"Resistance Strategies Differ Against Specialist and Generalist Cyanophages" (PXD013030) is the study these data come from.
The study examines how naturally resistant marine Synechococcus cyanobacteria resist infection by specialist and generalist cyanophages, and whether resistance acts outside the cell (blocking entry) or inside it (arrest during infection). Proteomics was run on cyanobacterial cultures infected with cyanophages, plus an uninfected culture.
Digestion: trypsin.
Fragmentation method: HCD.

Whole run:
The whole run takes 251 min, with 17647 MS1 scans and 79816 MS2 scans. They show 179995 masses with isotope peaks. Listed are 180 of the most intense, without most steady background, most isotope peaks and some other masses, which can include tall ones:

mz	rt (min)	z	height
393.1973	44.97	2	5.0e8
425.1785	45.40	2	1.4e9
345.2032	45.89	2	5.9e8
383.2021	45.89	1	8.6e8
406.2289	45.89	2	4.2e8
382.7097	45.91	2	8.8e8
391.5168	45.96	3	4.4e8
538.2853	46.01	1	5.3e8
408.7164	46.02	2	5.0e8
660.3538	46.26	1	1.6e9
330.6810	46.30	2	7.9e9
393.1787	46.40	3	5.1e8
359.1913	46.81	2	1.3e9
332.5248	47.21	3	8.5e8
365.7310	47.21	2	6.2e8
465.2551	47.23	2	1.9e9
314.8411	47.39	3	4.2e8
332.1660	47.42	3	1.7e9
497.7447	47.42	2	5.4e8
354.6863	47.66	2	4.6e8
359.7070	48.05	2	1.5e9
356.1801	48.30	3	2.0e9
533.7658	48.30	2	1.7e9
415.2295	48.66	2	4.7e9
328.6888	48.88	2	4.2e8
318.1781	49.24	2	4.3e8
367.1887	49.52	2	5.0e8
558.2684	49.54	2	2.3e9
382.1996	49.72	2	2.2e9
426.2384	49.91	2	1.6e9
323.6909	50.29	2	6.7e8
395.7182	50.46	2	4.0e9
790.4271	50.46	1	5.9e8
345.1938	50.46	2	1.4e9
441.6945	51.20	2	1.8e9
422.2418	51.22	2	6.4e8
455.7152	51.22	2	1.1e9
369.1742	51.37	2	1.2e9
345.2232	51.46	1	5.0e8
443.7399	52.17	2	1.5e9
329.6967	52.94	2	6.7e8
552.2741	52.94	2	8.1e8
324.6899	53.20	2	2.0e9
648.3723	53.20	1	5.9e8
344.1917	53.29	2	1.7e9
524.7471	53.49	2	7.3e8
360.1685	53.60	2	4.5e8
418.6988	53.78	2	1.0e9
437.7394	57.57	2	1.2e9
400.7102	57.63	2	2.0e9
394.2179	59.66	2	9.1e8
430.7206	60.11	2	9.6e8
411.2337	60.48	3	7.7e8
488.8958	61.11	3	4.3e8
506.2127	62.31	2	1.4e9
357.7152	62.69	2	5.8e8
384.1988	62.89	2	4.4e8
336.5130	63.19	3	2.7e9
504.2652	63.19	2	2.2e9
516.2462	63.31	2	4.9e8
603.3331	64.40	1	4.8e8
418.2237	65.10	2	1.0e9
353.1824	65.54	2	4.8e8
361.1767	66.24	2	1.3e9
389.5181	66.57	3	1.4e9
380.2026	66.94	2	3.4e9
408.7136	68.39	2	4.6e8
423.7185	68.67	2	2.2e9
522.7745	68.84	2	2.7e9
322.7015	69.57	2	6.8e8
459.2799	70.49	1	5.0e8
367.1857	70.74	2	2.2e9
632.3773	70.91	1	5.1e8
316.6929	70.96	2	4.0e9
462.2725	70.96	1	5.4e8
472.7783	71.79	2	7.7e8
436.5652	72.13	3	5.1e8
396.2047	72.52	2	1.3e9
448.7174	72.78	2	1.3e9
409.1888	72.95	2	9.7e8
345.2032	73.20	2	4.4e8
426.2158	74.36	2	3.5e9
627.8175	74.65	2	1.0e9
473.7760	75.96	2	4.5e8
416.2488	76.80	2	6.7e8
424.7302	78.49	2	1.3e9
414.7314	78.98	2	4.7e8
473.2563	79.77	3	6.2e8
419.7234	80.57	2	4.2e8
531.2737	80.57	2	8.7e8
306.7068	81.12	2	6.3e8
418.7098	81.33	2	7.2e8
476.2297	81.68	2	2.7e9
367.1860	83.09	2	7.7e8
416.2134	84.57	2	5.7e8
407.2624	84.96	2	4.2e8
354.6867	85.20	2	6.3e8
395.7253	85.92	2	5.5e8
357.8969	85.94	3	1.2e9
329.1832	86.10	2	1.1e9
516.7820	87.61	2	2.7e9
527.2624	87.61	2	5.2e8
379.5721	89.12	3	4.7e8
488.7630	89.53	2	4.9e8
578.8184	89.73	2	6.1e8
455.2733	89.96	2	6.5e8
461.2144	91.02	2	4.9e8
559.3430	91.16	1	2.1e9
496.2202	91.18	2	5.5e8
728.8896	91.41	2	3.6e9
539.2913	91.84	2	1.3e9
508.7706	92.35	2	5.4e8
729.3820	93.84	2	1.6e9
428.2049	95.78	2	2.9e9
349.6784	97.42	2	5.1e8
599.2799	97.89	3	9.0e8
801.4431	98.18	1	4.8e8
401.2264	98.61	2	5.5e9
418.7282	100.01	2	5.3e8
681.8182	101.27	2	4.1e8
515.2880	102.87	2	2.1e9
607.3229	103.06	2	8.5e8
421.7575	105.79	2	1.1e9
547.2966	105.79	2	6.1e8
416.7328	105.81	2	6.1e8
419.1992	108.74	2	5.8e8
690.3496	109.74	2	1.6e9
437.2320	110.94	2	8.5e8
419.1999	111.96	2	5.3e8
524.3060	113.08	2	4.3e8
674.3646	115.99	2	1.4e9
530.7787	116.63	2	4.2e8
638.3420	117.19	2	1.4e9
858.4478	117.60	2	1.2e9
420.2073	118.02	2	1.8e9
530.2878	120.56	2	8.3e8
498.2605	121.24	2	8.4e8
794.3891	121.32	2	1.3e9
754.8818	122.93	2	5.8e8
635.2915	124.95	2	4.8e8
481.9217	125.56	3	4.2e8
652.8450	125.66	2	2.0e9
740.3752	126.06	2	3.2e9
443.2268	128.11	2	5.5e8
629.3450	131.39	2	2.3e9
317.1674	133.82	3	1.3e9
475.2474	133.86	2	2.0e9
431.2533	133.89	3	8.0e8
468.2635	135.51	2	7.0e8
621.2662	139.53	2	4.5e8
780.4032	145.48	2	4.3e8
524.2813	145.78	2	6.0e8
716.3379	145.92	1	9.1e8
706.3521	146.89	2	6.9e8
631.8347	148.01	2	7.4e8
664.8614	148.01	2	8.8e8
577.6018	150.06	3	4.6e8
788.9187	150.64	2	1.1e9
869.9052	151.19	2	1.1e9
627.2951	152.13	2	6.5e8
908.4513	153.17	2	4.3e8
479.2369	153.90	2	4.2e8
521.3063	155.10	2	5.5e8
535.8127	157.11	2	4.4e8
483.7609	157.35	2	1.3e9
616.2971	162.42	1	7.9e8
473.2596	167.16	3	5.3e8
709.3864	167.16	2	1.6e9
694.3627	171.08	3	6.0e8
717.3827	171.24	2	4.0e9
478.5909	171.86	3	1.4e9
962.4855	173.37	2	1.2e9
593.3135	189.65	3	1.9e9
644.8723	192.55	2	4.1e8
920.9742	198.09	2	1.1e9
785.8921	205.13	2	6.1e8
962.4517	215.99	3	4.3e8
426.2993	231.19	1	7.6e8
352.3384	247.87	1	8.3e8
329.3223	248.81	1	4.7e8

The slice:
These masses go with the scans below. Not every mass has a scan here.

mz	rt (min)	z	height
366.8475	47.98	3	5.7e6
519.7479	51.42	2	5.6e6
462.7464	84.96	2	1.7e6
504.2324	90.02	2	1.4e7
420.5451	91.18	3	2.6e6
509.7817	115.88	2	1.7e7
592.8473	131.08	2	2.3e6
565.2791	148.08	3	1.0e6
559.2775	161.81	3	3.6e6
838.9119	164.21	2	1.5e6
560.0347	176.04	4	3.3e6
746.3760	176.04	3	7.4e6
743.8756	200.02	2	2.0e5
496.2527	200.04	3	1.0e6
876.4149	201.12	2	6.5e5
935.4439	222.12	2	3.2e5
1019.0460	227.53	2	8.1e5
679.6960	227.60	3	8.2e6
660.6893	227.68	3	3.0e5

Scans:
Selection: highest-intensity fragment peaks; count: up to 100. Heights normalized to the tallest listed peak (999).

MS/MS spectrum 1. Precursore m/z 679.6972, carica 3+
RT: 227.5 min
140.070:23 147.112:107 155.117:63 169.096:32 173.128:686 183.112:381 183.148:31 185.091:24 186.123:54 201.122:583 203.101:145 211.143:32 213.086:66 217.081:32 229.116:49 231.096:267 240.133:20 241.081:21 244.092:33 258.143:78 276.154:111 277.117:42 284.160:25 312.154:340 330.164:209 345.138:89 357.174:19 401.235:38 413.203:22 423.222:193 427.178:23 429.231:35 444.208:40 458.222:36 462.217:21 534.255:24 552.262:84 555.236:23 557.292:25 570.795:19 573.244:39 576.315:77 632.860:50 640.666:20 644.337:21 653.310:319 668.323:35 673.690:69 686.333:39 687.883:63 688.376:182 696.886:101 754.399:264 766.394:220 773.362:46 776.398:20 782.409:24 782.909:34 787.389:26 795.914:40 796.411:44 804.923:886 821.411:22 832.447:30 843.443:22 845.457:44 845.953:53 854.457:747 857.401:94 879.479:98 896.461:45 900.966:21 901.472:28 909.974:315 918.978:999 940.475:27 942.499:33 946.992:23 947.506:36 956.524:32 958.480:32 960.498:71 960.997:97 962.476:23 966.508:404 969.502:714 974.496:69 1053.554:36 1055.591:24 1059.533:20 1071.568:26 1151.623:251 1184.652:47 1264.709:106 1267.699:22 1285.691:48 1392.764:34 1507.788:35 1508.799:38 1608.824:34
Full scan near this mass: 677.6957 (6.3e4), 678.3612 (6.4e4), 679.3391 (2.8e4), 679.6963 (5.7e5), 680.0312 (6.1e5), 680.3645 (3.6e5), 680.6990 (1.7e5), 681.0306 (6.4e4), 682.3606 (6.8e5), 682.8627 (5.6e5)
Explained peaks: y15++ (918.978), y13++ (804.923), y14++ (854.457), y16++ (969.502), a2 (173.128), b2 (201.122), y8 (966.508), b2-H2O (183.112), b3-H2O (312.154), y5 (653.310), y15-H2O++ (909.974), internal TE (231.096), y12++ (754.399), y9 (1151.623), y6 (766.394), b3 (330.164), y3 (423.222), y11-NH3++ (688.376), internal TE-CO (203.101), y2 (276.154), y1 (147.112), y10 (1264.709), y11++ (696.886), y7 (879.479), y16-NH3++ (960.997), internal TDQ (345.138), y4 (552.262), y2-H2O (258.143), y9++ (576.315), y16-H2O++ (960.498), p-H2O+++ (673.690), internal TE-H2O (213.086), y11-H2O++ (687.883), y14-H2O++ isotope (845.953), y10++ (632.860), internal EV (229.116), b7 (773.362), y14-H2O++ (845.457), y13-NH3++ (796.411), internal EF (277.117), internal VTDQ (444.208), y13-H2O++ (795.914), a4 (401.235), y12 isotope (1508.799), b9-H2O (1053.554), internal TDQL (458.222), y12 (1507.788), b4 (429.231), y13 (1608.824), y11 (1392.764), internal DQ (244.092), internal TD (217.081), b9 (1071.568), y4-H2O (534.255), b10-H2O++ (570.795), internal DQL (357.174)
Sequences that fit: {"VTEVTDQLK[Carbamidomethyl]SLITEFEK": 0.90}

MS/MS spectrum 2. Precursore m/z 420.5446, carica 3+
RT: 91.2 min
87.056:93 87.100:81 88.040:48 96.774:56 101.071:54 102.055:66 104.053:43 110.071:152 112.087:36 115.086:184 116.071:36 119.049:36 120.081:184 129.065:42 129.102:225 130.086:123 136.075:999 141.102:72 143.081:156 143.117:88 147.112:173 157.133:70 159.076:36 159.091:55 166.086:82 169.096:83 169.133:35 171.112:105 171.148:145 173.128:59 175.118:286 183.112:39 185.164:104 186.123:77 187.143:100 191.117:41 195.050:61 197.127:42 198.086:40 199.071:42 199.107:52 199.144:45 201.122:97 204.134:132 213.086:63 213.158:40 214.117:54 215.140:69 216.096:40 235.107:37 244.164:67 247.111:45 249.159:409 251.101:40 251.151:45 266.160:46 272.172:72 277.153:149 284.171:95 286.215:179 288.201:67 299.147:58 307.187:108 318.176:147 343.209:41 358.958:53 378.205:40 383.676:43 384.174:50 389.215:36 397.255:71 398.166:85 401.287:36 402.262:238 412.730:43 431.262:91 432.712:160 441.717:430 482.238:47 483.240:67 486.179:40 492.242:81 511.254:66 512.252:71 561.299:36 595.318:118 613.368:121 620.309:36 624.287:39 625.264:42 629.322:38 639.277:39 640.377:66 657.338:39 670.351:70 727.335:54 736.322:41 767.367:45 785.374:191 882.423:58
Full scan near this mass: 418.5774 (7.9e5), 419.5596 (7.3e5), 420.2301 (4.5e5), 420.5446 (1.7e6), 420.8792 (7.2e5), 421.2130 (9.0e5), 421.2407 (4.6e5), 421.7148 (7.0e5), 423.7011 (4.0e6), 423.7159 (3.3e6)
Explained peaks: imm. Y (136.075), y8++ (441.717), a2 (249.159), y1-H2O (129.102), y7 (785.374), y1 (147.112), y8-H2O++ (432.712), imm. H (110.071), b2 (277.153), y1-NH3 (130.086), y5-H2O (595.318), y2 (284.171), y9++ (492.242), y3 (397.255), y6 (670.351), y9-H2O++ (483.240), y8 (882.423), imm. D (88.040), y2-H2O (266.160), y7-H2O (767.367), b3 (378.205), internal PN[Deamidated]GTD (486.179)
Sequences that fit: {"YLTPN[Deamidated]GTDIHK": 0.99}

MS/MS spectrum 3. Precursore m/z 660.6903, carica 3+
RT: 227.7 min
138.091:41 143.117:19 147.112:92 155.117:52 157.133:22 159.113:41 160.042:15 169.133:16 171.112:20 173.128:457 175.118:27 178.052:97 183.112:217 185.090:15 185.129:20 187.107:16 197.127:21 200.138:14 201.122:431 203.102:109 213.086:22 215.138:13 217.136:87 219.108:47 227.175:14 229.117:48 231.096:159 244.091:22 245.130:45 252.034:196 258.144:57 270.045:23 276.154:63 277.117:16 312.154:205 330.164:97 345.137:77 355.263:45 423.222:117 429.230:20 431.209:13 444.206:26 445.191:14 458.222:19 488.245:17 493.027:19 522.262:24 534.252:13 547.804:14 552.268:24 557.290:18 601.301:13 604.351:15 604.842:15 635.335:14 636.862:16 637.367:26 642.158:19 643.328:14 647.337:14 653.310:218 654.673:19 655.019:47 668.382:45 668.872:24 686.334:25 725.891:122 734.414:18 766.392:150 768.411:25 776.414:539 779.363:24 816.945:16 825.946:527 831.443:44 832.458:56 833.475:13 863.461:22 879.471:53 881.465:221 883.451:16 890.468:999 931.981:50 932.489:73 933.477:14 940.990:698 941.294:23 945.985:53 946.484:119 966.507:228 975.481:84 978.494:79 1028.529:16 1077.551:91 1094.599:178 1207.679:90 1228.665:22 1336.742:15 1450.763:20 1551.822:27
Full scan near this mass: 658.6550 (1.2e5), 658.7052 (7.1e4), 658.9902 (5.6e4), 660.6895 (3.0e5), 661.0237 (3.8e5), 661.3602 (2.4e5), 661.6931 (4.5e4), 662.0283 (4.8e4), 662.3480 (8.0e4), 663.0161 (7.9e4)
Against scan 1, this peptide measures about 57.02 Da lighter. Recurring here: scan 1's y1, y2, y3, y4, y5, y6, y7 and y8. Shifted by that mass, divided by the ion's charge: that scan's y9 to 1094.599, y9++ to 547.804, y10 to 1207.679, y10++ to 604.351, y11++ to 668.382.
Explained peaks: y15++ (890.468), y16++ (940.990), y13++ (776.414), y14++ (825.946), a2 (173.128), b2 (201.122), y8 (966.507), y15-H2O++ (881.465), y5 (653.310), b2-H2O (183.112), b3-H2O (312.154), y9 (1094.599), internal TE (231.096), y6 (766.392), y12++ (725.891), y3 (423.222), internal TE-CO (203.102), b3 (330.164), y1 (147.112), y10 (1207.679), internal TDQ (345.137), y16-NH3++ (932.489), y2 (276.154), y2-H2O (258.144), y7 (879.471), y16-H2O++ (931.981), internal EV (229.117), p-NH3+++ (655.019), y11++ (668.382), y13 (1551.822), internal VTDQ (444.206), y4 (552.268), internal DQ (244.091), internal TE-H2O (213.086), internal IT-H2O (197.127), y12 (1450.763), b4 (429.230), internal TDQL (458.222), p-H2O+++ (654.673), y14-H2O++ (816.945), internal EF (277.117), y10++ (604.351), internal LI (227.175), internal EVTD (445.191), y9++ (547.804), internal TEVT (431.209), y4-H2O (534.252), internal IT (215.138)
Sequences that fit: {"VTEVTDQLKSLITEFEK": 0.99}

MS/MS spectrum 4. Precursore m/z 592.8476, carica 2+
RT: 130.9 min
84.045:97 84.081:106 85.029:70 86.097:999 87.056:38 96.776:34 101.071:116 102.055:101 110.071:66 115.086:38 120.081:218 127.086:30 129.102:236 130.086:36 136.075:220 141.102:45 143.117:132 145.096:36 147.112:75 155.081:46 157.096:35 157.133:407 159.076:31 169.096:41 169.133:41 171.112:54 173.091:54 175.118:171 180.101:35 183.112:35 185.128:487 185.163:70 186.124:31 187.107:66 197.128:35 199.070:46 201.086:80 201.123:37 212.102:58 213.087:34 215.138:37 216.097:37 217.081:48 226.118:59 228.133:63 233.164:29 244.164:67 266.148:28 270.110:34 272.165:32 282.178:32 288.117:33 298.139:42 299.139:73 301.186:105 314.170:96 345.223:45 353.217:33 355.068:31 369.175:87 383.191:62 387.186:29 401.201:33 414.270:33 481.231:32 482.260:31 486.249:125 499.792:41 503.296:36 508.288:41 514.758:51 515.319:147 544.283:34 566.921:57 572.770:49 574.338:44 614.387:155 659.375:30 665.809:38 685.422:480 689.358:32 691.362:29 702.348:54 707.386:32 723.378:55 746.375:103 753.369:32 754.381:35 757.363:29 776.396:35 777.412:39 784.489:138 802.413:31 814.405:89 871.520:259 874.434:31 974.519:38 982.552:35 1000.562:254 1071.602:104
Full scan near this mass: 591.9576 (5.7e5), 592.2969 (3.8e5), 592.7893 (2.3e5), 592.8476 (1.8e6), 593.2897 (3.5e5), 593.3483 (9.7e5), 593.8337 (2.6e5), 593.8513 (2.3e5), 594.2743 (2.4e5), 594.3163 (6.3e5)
Explained peaks: imm. L/I (86.097), b2 (185.128), y7 (685.422), a2 (157.133), y9 (871.520), y10 (1000.562), y1-H2O (129.102), y6 (614.387), y5 (515.319), y8 (784.489), internal VA-CO (143.117), imm. K-NH3 (84.081), y3 (301.186), y11 (1071.602), imm. E (102.055), imm. E-H2O (84.045), b3 (314.170), internal AE (201.086), y1 (147.112), y2 (244.164), internal SV (187.107), b4-H2O (383.191), internal AE-CO (173.091), internal VA (171.112), internal ES (217.081), internal ES-H2O (199.070), internal GP (155.081), internal SV-H2O (169.096), internal TL (215.138), internal VT (201.123), y1-NH3 (130.086), internal TL-H2O (197.128), internal VT-H2O (183.112), y10-H2O (982.552), internal AES-H2O (270.110), y4 (414.270), b4 (401.201), internal AES (288.117), b5-H2O (482.260), internal GP-CO (127.086), internal AESV (387.186)
Sequences that fit: {"LAESVAVTLGPK": 0.99}

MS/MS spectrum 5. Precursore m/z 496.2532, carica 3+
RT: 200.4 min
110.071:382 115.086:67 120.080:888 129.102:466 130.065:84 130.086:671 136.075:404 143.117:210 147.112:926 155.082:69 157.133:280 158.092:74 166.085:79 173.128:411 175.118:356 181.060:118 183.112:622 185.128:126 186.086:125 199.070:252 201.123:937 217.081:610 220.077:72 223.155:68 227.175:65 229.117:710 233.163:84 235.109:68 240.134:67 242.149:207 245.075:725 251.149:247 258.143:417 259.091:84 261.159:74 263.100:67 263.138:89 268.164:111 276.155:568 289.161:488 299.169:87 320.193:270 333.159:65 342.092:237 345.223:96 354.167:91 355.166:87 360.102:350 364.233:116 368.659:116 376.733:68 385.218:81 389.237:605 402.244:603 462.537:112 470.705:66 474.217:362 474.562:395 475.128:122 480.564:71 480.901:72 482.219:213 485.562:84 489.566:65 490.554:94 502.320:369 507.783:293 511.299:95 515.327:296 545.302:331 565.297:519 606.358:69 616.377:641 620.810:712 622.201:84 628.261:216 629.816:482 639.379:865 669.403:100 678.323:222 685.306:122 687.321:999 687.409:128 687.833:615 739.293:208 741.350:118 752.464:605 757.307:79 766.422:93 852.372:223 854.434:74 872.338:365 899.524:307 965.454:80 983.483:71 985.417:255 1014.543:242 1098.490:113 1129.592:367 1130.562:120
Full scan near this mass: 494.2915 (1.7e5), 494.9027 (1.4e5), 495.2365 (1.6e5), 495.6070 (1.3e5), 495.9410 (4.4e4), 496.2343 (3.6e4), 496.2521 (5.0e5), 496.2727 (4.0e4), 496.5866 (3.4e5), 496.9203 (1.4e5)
Explained peaks: y11++ (687.321), a2 (201.123), y1 (147.112), imm. F (120.080), y5 (639.379), internal DE (245.075), y10-H2O++ (620.810), b2 (229.117), y1-NH3 (130.086), internal DE-CO (217.081), y3 (389.237), y6 (752.464), y2 (276.155), y9++ (565.297), y10++ (629.816), y1-H2O (129.102), y2-H2O (258.143), imm. H (110.071), y4 (502.320), y9 (1129.592), internal DED (360.102), y7 (899.524), y8++ (507.783), y5++ (320.193), b8 (985.417), internal LH (251.149), y8 (1014.543), internal DED-H2O (342.092), y11-H2O++ (678.323), internal DEDD (475.128), internal LHI (364.233), b9 (1098.490), internal FLHI (511.299), y2-NH3++ (130.065), internal FL-CO (233.163), internal FL (261.159), internal DF-CO (235.109), y6++ (376.733), internal LH-CO (223.155), internal DF (263.100), internal II (227.175)
Sequences that fit: {"LDEDDFLHIIEK": 0.99}

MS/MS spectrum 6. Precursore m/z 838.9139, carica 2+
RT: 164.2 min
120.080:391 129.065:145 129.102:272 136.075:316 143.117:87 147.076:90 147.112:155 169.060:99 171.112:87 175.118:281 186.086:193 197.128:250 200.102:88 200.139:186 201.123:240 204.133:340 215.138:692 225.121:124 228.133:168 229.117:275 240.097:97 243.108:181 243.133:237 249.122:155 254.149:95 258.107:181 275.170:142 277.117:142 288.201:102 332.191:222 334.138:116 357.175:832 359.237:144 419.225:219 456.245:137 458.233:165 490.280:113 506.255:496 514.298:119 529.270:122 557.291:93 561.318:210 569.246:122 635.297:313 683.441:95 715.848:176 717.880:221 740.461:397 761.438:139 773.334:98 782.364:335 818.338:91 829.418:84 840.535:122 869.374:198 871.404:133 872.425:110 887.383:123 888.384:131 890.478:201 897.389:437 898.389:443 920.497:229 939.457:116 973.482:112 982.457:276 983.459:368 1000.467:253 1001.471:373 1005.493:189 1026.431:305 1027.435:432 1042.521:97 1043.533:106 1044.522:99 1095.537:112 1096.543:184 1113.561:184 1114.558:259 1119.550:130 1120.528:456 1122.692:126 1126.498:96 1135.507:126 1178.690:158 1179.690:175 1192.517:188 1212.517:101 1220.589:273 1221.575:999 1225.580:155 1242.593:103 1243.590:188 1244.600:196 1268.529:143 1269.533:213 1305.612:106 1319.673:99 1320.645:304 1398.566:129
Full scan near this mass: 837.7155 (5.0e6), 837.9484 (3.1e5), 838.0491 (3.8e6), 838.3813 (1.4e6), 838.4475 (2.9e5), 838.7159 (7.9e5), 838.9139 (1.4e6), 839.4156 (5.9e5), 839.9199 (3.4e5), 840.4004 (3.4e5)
Explained peaks: y11 (1221.575), b3 (357.175), y10 (1120.528), b8-H2O (898.389), y12 (1320.645), y1 (175.118), b2 (229.117), a2 (201.123), y5 (561.318), y8 (890.478), y9 (1005.493), y13-H2O++ (715.848), y3 (359.237), y7 (761.438), b4 (456.245), y4 (490.280), y2 (288.201), b5 (557.291)
Sequences that fit: {"VEQVTN[Deamidated]DESIAMALR": 0.99}

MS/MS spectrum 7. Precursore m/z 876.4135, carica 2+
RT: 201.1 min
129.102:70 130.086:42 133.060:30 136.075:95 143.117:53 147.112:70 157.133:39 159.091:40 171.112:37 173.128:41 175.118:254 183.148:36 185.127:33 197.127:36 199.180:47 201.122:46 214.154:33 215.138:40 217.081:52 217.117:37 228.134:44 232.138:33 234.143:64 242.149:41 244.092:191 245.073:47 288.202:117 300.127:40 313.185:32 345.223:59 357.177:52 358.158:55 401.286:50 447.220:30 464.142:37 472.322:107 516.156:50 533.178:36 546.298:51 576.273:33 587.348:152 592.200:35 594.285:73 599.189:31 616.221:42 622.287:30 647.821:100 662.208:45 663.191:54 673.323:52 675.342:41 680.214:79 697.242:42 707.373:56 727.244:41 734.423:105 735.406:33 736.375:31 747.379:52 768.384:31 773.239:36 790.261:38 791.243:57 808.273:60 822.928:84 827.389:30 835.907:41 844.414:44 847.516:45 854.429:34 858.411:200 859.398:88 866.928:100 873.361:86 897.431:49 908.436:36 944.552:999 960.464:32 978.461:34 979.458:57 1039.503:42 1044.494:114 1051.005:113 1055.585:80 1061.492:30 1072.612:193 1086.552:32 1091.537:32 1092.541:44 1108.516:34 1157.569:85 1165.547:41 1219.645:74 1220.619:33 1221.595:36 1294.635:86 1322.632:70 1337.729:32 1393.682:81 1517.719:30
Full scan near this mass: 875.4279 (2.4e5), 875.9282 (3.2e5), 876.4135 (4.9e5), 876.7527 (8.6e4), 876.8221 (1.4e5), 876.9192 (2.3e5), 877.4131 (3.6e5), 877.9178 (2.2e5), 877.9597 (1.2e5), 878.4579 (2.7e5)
Explained peaks: y8 (944.552), y1 (175.118), y9 (1072.612), y5 (587.348), y2 (288.202), y4 (472.322), y6 (734.423), y9-NH3 (1055.585), b6 (680.214), y10 (1219.645), b7 (808.273), b7-NH3 (791.243), b6-NH3 (663.191), b2 (217.081), b5-NH3 (516.156), y3 (401.286), b6-H2O (662.208), p-CH4SO++ (844.414), b6-CH4SO (616.221), b7-H2O (790.261), internal SDNM[Oxidation] (464.142), b5 (533.178), y13++ (768.384), y13-CH4SO++ (736.375), internal LFDA (447.220), y13-H2O (1517.719)
Sequences that fit: {"TDSDNM[Oxidation]QPLFDAILR": 0.99}
Another precursor seems to contribute: DQIATEIDQIDQFGR [z=2] - y2 (232.138), b2 (244.092), b3 (357.177), y5 (622.287), y8 (978.461), y9 (1091.537)

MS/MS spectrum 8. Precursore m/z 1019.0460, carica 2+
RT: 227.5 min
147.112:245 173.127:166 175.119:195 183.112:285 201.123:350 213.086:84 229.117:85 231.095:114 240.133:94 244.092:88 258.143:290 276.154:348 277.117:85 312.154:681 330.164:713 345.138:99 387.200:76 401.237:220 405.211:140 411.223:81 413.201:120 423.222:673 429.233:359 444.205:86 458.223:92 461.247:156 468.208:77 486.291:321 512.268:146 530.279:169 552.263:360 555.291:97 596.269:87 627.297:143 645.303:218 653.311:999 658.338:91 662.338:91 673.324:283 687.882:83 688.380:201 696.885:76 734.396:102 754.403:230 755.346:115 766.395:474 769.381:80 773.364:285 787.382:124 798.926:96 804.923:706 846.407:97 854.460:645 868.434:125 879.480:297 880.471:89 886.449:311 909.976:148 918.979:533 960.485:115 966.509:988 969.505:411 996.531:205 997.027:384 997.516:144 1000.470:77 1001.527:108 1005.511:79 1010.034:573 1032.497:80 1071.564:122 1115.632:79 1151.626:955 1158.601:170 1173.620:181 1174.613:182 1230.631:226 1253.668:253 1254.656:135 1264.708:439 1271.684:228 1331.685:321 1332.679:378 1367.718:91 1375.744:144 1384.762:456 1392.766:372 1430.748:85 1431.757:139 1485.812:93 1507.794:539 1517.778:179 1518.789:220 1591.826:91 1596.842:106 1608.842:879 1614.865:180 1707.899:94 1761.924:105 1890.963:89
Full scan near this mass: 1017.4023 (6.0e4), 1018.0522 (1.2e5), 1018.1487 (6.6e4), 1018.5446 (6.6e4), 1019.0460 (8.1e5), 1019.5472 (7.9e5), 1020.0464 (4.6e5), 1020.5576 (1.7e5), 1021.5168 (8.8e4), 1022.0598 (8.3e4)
Same neutral mass as scan 1, in a different charge state and at about the same time. The peaks in common include scan 1's y11++, y12, y12++, y13, y13++, y14++, y15++ and y16++.
Explained peaks: y5 (653.311), y8 (966.509), y9 (1151.626), y13 (1608.842), b3 (330.164), y13++ (804.923), b3-H2O (312.154), y3 (423.222), y14++ (854.460), p-H2O++ (1010.034), y12 (1507.794), y15++ (918.979), y6 (766.395), b12 (1384.762), y10 (1264.708), y16++ (969.505), y11 (1392.766), y4 (552.263), b4 (429.233), b2 (201.123), y2 (276.154), b8 (886.449), y7 (879.480), y2-H2O (258.143), b7 (773.364), b2-H2O (183.112), b11-H2O (1253.668), y1 (147.112), y12++ (754.403), b11 (1271.684), a4 (401.237), b6 (645.303), y11-NH3++ (688.380), b14 (1614.865), b10 (1158.601), b5 (530.279), a2 (173.127), y15-H2O++ (909.976), b5-H2O (512.268), y11-NH3 (1375.744), b6-H2O (627.297), y3-H2O (405.211), b11-NH3 (1254.656), b8-H2O (868.434), b9 (1071.564), internal TE (231.095), b14-H2O (1596.842), b15 (1761.924), internal TDQ (345.138), b14-H2O++ (798.926), y14 (1707.899), b13 (1485.812), internal TDQL (458.223), y13-NH3 (1591.826), b16 (1890.963), internal DQ (244.092), internal VTDQ (444.205), internal EF (277.117), internal EV (229.117), internal TE-H2O (213.086), y11-H2O++ (687.882), b4-H2O (411.223), y11++ (696.885)
Sequences that fit: {"VTEVTDQLK[Carbamidomethyl]SLITEFEK": 0.90}

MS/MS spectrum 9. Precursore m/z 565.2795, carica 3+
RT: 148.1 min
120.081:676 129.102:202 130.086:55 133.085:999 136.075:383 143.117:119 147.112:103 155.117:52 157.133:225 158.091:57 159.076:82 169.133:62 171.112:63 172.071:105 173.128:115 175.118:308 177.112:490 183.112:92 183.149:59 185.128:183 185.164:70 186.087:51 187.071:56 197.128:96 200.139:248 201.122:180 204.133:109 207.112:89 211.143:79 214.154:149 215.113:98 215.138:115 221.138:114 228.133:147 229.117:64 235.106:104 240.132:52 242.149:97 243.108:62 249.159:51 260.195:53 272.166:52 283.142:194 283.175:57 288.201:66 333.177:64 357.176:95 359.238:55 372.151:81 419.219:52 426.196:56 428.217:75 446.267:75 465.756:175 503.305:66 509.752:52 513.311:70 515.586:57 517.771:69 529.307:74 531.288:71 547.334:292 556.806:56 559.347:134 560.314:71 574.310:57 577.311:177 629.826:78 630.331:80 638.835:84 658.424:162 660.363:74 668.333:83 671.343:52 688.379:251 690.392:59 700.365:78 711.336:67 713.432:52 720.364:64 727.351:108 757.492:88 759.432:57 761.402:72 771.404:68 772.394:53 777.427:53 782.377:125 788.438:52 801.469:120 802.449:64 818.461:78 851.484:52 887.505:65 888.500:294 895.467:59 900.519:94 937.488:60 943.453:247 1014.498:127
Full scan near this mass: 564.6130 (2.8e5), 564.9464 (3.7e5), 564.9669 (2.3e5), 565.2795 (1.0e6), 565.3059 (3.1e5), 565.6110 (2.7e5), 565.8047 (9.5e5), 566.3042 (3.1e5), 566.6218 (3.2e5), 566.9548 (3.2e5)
Explained peaks: y1 (175.118), a2 (201.122), y5 (577.311), b3 (357.176), y12++ (668.333), y5-CH4SO (513.311), y2 (288.201), b2 (229.117), y6 (690.392), y1-NH3 (158.091), y3 (359.238), y7 (777.427), b6 (671.343), y7-CH4SO (713.432)
Sequences that fit: {"VEQVTNDESIAM[Oxidation]ALR picked at isotope +2": 0.85, "VEQVTN[Deamidated]DESIAM[Oxidation]ALR picked at isotope +1": 0.05}
The 1 Da shift has two readings: isotope or deamidation.

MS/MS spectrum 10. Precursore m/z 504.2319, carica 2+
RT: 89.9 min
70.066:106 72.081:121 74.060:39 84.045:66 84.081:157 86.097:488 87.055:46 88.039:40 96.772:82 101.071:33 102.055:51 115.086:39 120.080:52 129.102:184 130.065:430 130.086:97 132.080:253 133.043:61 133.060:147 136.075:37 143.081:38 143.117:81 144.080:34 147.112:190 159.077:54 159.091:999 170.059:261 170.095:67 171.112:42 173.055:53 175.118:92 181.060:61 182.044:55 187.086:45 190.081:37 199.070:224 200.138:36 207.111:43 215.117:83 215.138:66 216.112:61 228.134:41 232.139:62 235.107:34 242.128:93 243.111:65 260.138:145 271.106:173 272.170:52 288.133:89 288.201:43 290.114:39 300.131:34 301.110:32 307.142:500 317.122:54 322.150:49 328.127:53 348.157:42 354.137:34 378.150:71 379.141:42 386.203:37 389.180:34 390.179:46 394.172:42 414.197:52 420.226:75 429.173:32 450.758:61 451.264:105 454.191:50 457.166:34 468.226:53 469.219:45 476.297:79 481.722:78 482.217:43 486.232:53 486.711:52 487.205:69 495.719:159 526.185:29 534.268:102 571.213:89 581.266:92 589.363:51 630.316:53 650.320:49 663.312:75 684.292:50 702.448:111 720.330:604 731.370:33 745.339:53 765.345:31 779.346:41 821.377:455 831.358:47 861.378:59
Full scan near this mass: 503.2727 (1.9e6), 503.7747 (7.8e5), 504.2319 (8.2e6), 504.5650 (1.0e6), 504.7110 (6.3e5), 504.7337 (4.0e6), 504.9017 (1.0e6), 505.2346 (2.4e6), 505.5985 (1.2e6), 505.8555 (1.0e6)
Explained peaks: imm. W (159.091), y6 (720.330), y2 (307.142), imm. L/I (86.097), y7 (821.377), y1 (147.112), y1-H2O (129.102), p-NH3++ (495.719), imm. K-NH3 (84.081), a2 (260.138), y4 (534.268), y1-NH3 (130.086), b2 (288.133), b5-NH3 (571.213), y3 (420.226), y5 (663.312), imm. E-H2O (84.045), imm. C(cam) (133.043), internal TG (159.077), internal GENI (414.197), imm. E (102.055), b6-NH3 (684.292), imm. N (87.055), internal NI (228.134), imm. T (74.060), y2-NH3 (290.114), internal NI-CO (200.138), internal GEN (301.110)
Sequences that fit: {"WTGENIC[Carbamidomethyl]K": 0.99}

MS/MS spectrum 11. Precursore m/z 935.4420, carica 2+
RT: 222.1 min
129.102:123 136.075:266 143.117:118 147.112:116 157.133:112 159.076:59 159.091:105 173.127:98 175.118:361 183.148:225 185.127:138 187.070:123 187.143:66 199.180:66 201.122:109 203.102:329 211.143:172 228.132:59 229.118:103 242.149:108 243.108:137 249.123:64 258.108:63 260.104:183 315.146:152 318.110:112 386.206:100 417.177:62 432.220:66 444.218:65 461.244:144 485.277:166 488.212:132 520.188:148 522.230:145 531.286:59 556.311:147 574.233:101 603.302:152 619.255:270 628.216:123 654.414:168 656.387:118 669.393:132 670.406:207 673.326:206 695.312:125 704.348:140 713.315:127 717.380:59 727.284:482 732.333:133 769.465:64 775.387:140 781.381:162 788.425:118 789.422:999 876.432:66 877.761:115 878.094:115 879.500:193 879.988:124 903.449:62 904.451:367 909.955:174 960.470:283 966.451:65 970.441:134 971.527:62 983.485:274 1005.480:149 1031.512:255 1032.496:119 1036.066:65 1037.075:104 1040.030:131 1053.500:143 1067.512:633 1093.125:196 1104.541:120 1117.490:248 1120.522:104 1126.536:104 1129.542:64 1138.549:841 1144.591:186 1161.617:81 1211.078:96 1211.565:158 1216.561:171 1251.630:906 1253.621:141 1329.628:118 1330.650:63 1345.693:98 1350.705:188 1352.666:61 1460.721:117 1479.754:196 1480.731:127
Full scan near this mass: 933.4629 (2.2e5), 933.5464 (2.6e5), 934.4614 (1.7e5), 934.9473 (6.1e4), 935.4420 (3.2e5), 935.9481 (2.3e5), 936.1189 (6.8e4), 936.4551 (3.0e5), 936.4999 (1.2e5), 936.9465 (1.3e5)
Explained peaks: y7 (789.422), y11 (1251.630), y10 (1138.549), y9 (1067.512), y8 (904.451), y1 (175.118), b6 (619.255), imm. Y (136.075), y13 (1479.754), y12 (1350.705), b3 (260.104), b5 (520.188), a7 (704.348), b7 (732.333), internal GME (318.110), y4 (432.220), b9 (966.451), y8-NH3++ (444.218), internal AAD (258.108), internal GMEV (417.177)
Sequences that fit: {"AMGMEVIAYDPFIAADR": 0.99}

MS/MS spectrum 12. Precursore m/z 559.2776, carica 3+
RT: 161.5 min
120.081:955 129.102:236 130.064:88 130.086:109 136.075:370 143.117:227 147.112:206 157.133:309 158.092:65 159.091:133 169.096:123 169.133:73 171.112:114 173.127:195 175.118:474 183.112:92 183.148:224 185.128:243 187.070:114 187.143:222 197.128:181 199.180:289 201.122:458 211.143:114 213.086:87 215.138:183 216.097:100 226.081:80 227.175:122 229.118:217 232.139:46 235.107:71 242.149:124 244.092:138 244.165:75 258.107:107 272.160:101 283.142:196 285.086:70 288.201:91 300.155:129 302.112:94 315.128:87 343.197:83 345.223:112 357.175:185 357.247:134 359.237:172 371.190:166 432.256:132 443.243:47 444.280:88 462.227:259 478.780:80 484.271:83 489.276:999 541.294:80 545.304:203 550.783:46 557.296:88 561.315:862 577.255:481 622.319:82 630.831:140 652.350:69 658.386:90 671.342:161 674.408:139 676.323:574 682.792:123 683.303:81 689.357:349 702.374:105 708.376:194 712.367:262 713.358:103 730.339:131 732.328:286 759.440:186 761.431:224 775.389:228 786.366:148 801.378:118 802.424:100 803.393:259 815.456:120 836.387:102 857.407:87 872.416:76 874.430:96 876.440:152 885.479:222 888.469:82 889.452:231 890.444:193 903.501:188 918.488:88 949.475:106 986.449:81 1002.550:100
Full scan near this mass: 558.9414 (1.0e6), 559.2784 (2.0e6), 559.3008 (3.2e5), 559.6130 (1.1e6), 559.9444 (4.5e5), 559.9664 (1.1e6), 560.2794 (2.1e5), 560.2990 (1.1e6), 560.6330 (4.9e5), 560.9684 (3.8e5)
Relative to scan 6, this peptide measures about 1.00 Da lighter. Recurring here: that scan's b2, b3, b5, y1, y2, y3, y5 and y7.
Explained peaks: y5 (561.315), y1 (175.118), a2 (201.122), y7 (761.431), b2 (229.118), b3 (357.175), y3 (359.237), b6 (671.342), b7 (786.366), y6 (674.408), y2 (288.201), b5 (557.296), y1-NH3 (158.092)
Sequences that fit: {"VEQVTNDESIAMALR": 0.90}
Another precursor seems to contribute: LAGELMDAANEAGSAVR [z=3] - b2 (185.128), b3 (242.149), y3 (345.223), b4 (371.190), y4 (432.256), b5 (484.271), y5 (489.276), y7 (689.357), b7 (730.339), b8 (801.378), y8 (803.393), b9 (872.416), y9 (874.430)

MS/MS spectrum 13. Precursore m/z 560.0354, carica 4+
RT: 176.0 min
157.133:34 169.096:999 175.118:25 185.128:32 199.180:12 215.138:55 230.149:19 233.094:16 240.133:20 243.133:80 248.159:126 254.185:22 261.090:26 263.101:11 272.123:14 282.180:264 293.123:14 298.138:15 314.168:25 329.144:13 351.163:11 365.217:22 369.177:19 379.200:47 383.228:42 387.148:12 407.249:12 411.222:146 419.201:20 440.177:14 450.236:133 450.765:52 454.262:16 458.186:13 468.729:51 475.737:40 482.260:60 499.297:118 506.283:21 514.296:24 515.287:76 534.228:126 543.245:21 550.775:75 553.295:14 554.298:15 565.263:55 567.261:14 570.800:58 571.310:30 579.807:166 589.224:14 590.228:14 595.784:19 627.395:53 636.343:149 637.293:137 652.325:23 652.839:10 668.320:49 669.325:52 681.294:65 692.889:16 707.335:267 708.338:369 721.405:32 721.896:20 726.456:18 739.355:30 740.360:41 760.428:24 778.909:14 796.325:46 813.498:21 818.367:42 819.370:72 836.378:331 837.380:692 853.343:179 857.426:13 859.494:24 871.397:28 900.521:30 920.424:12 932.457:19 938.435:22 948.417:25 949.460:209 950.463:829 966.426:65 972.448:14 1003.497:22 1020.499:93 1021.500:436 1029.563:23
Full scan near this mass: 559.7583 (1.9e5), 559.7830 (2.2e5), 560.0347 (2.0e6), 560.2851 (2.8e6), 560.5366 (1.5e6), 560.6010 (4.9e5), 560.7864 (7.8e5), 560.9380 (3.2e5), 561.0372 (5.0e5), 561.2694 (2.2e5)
Explained peaks: b7 (853.343), y10++ (579.807), y11++ (636.343), b4 (534.228), y4 (499.297), y9++ (515.287), b5 (681.294), b8 (966.426), y10-H2O++ (570.800), y5 (627.395), y8++ (450.765), b6 (796.325), y13++ (721.405), y8 (900.521), y1 (175.118), b8-H2O (948.417), y9 (1029.563), a8 (938.435), y9-H2O++ (506.283), b3 (419.201), y6 (726.456), y12++ (692.889), y14++ (778.909), y7++ (407.249)
Sequences that fit: {"RFDDFDGLLEESSVKPVQR": 0.99}

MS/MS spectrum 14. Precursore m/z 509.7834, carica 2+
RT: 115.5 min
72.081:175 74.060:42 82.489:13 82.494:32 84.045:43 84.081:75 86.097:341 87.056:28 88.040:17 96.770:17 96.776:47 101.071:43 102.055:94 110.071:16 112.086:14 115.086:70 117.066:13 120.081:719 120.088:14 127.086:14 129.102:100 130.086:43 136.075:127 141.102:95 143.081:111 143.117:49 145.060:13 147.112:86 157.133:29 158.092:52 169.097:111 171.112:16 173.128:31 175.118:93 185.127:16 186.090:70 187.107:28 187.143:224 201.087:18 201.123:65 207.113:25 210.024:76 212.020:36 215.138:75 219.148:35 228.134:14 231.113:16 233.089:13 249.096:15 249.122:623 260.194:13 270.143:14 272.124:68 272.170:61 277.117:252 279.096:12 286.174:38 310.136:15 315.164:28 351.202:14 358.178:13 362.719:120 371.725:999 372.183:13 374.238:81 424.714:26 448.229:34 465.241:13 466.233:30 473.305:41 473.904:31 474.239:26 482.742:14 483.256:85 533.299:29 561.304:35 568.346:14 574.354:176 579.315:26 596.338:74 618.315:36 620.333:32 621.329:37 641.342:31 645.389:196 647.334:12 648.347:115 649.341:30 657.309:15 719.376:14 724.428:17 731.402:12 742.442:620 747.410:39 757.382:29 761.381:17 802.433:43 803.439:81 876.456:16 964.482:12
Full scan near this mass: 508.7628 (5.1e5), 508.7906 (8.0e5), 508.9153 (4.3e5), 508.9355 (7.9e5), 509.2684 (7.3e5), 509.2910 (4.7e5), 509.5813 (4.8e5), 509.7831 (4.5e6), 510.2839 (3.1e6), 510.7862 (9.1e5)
Explained peaks: y7++ (371.725), imm. F (120.081), a2 (249.122), y7 (742.442), imm. L/I (86.097), b2 (277.117), y6 (645.389), y5 (574.354), imm. V (72.081), y7-H2O++ (362.719), internal PA (169.097), y1-H2O (129.102), internal PA-CO (141.102), imm. E (102.055), y1 (147.112), internal PATVN (483.256), y3 (374.238), imm. K-NH3 (84.081), internal PATVNI (596.338), internal TV (201.123), y1-NH3 (130.086), imm. E-H2O (84.045), imm. T (74.060), y4 (473.305), internal TV-CO (173.128), imm. N (87.056), internal TVN (315.164), y7-H2O (724.428), internal NI (228.134), internal PAT (270.143), y2 (260.194)
Sequences that fit: {"FEPATVNIK": 0.99}

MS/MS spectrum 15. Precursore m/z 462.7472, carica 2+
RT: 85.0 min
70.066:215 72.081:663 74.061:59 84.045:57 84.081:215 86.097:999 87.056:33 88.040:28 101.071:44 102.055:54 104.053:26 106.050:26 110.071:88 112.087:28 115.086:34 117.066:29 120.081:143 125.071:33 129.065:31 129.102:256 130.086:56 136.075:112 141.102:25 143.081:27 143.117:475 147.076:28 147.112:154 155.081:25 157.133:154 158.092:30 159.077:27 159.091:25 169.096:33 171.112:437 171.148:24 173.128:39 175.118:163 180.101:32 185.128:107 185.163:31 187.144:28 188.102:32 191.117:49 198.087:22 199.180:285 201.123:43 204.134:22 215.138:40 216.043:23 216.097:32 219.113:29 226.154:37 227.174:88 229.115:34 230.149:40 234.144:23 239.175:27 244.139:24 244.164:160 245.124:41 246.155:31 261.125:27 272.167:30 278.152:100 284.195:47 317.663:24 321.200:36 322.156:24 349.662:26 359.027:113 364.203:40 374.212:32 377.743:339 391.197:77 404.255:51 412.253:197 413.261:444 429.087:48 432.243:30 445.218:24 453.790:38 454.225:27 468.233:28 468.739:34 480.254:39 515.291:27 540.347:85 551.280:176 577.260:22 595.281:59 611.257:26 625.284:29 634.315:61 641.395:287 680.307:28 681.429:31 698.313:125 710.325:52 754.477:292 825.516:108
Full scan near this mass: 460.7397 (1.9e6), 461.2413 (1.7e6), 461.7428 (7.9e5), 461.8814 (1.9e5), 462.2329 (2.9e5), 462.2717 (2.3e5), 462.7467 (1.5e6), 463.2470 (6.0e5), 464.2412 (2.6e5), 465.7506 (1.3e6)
Explained peaks: imm. L/I (86.097), a2 (199.180), y1-H2O (129.102), imm. K-NH3 (84.081), imm. P (70.066), y5 (551.280), y1 (147.112), y6 (698.313), imm. Y (136.075), b2 (227.174), y6-CH4SO (634.315), y1-NH3 (130.086), b3 (374.212), y6-H2O (680.307), y4 (454.225), y6++ (349.662), imm. M (104.053), y6-CH4SO++ (317.663), y2 (234.144)
Sequences that fit: {"LIM[Oxidation]PGYSK": 0.98}

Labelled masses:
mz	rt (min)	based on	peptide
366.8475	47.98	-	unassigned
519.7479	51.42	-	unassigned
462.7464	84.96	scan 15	LIM[Oxidation]PGYSK
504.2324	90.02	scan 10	WTGENIC[Carbamidomethyl]K
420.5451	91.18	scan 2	YLTPN[Deamidated]GTDIHK
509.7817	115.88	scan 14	FEPATVNIK
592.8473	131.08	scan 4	LAESVAVTLGPK
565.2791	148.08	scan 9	VEQVTNDESIAM[Oxidation]ALR picked at isotope +2
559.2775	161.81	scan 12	VEQVTNDESIAMALR
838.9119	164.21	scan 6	VEQVTN[Deamidated]DESIAMALR
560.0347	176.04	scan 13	RFDDFDGLLEESSVKPVQR
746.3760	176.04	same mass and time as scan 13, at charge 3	RFDDFDGLLEESSVKPVQR
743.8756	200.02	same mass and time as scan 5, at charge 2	LDEDDFLHIIEK
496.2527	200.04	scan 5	LDEDDFLHIIEK
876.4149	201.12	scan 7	TDSDNM[Oxidation]QPLFDAILR
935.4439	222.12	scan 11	AMGMEVIAYDPFIAADR
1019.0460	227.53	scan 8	VTEVTDQLK[Carbamidomethyl]SLITEFEK
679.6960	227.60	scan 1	VTEVTDQLK[Carbamidomethyl]SLITEFEK
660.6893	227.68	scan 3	VTEVTDQLKSLITEFEK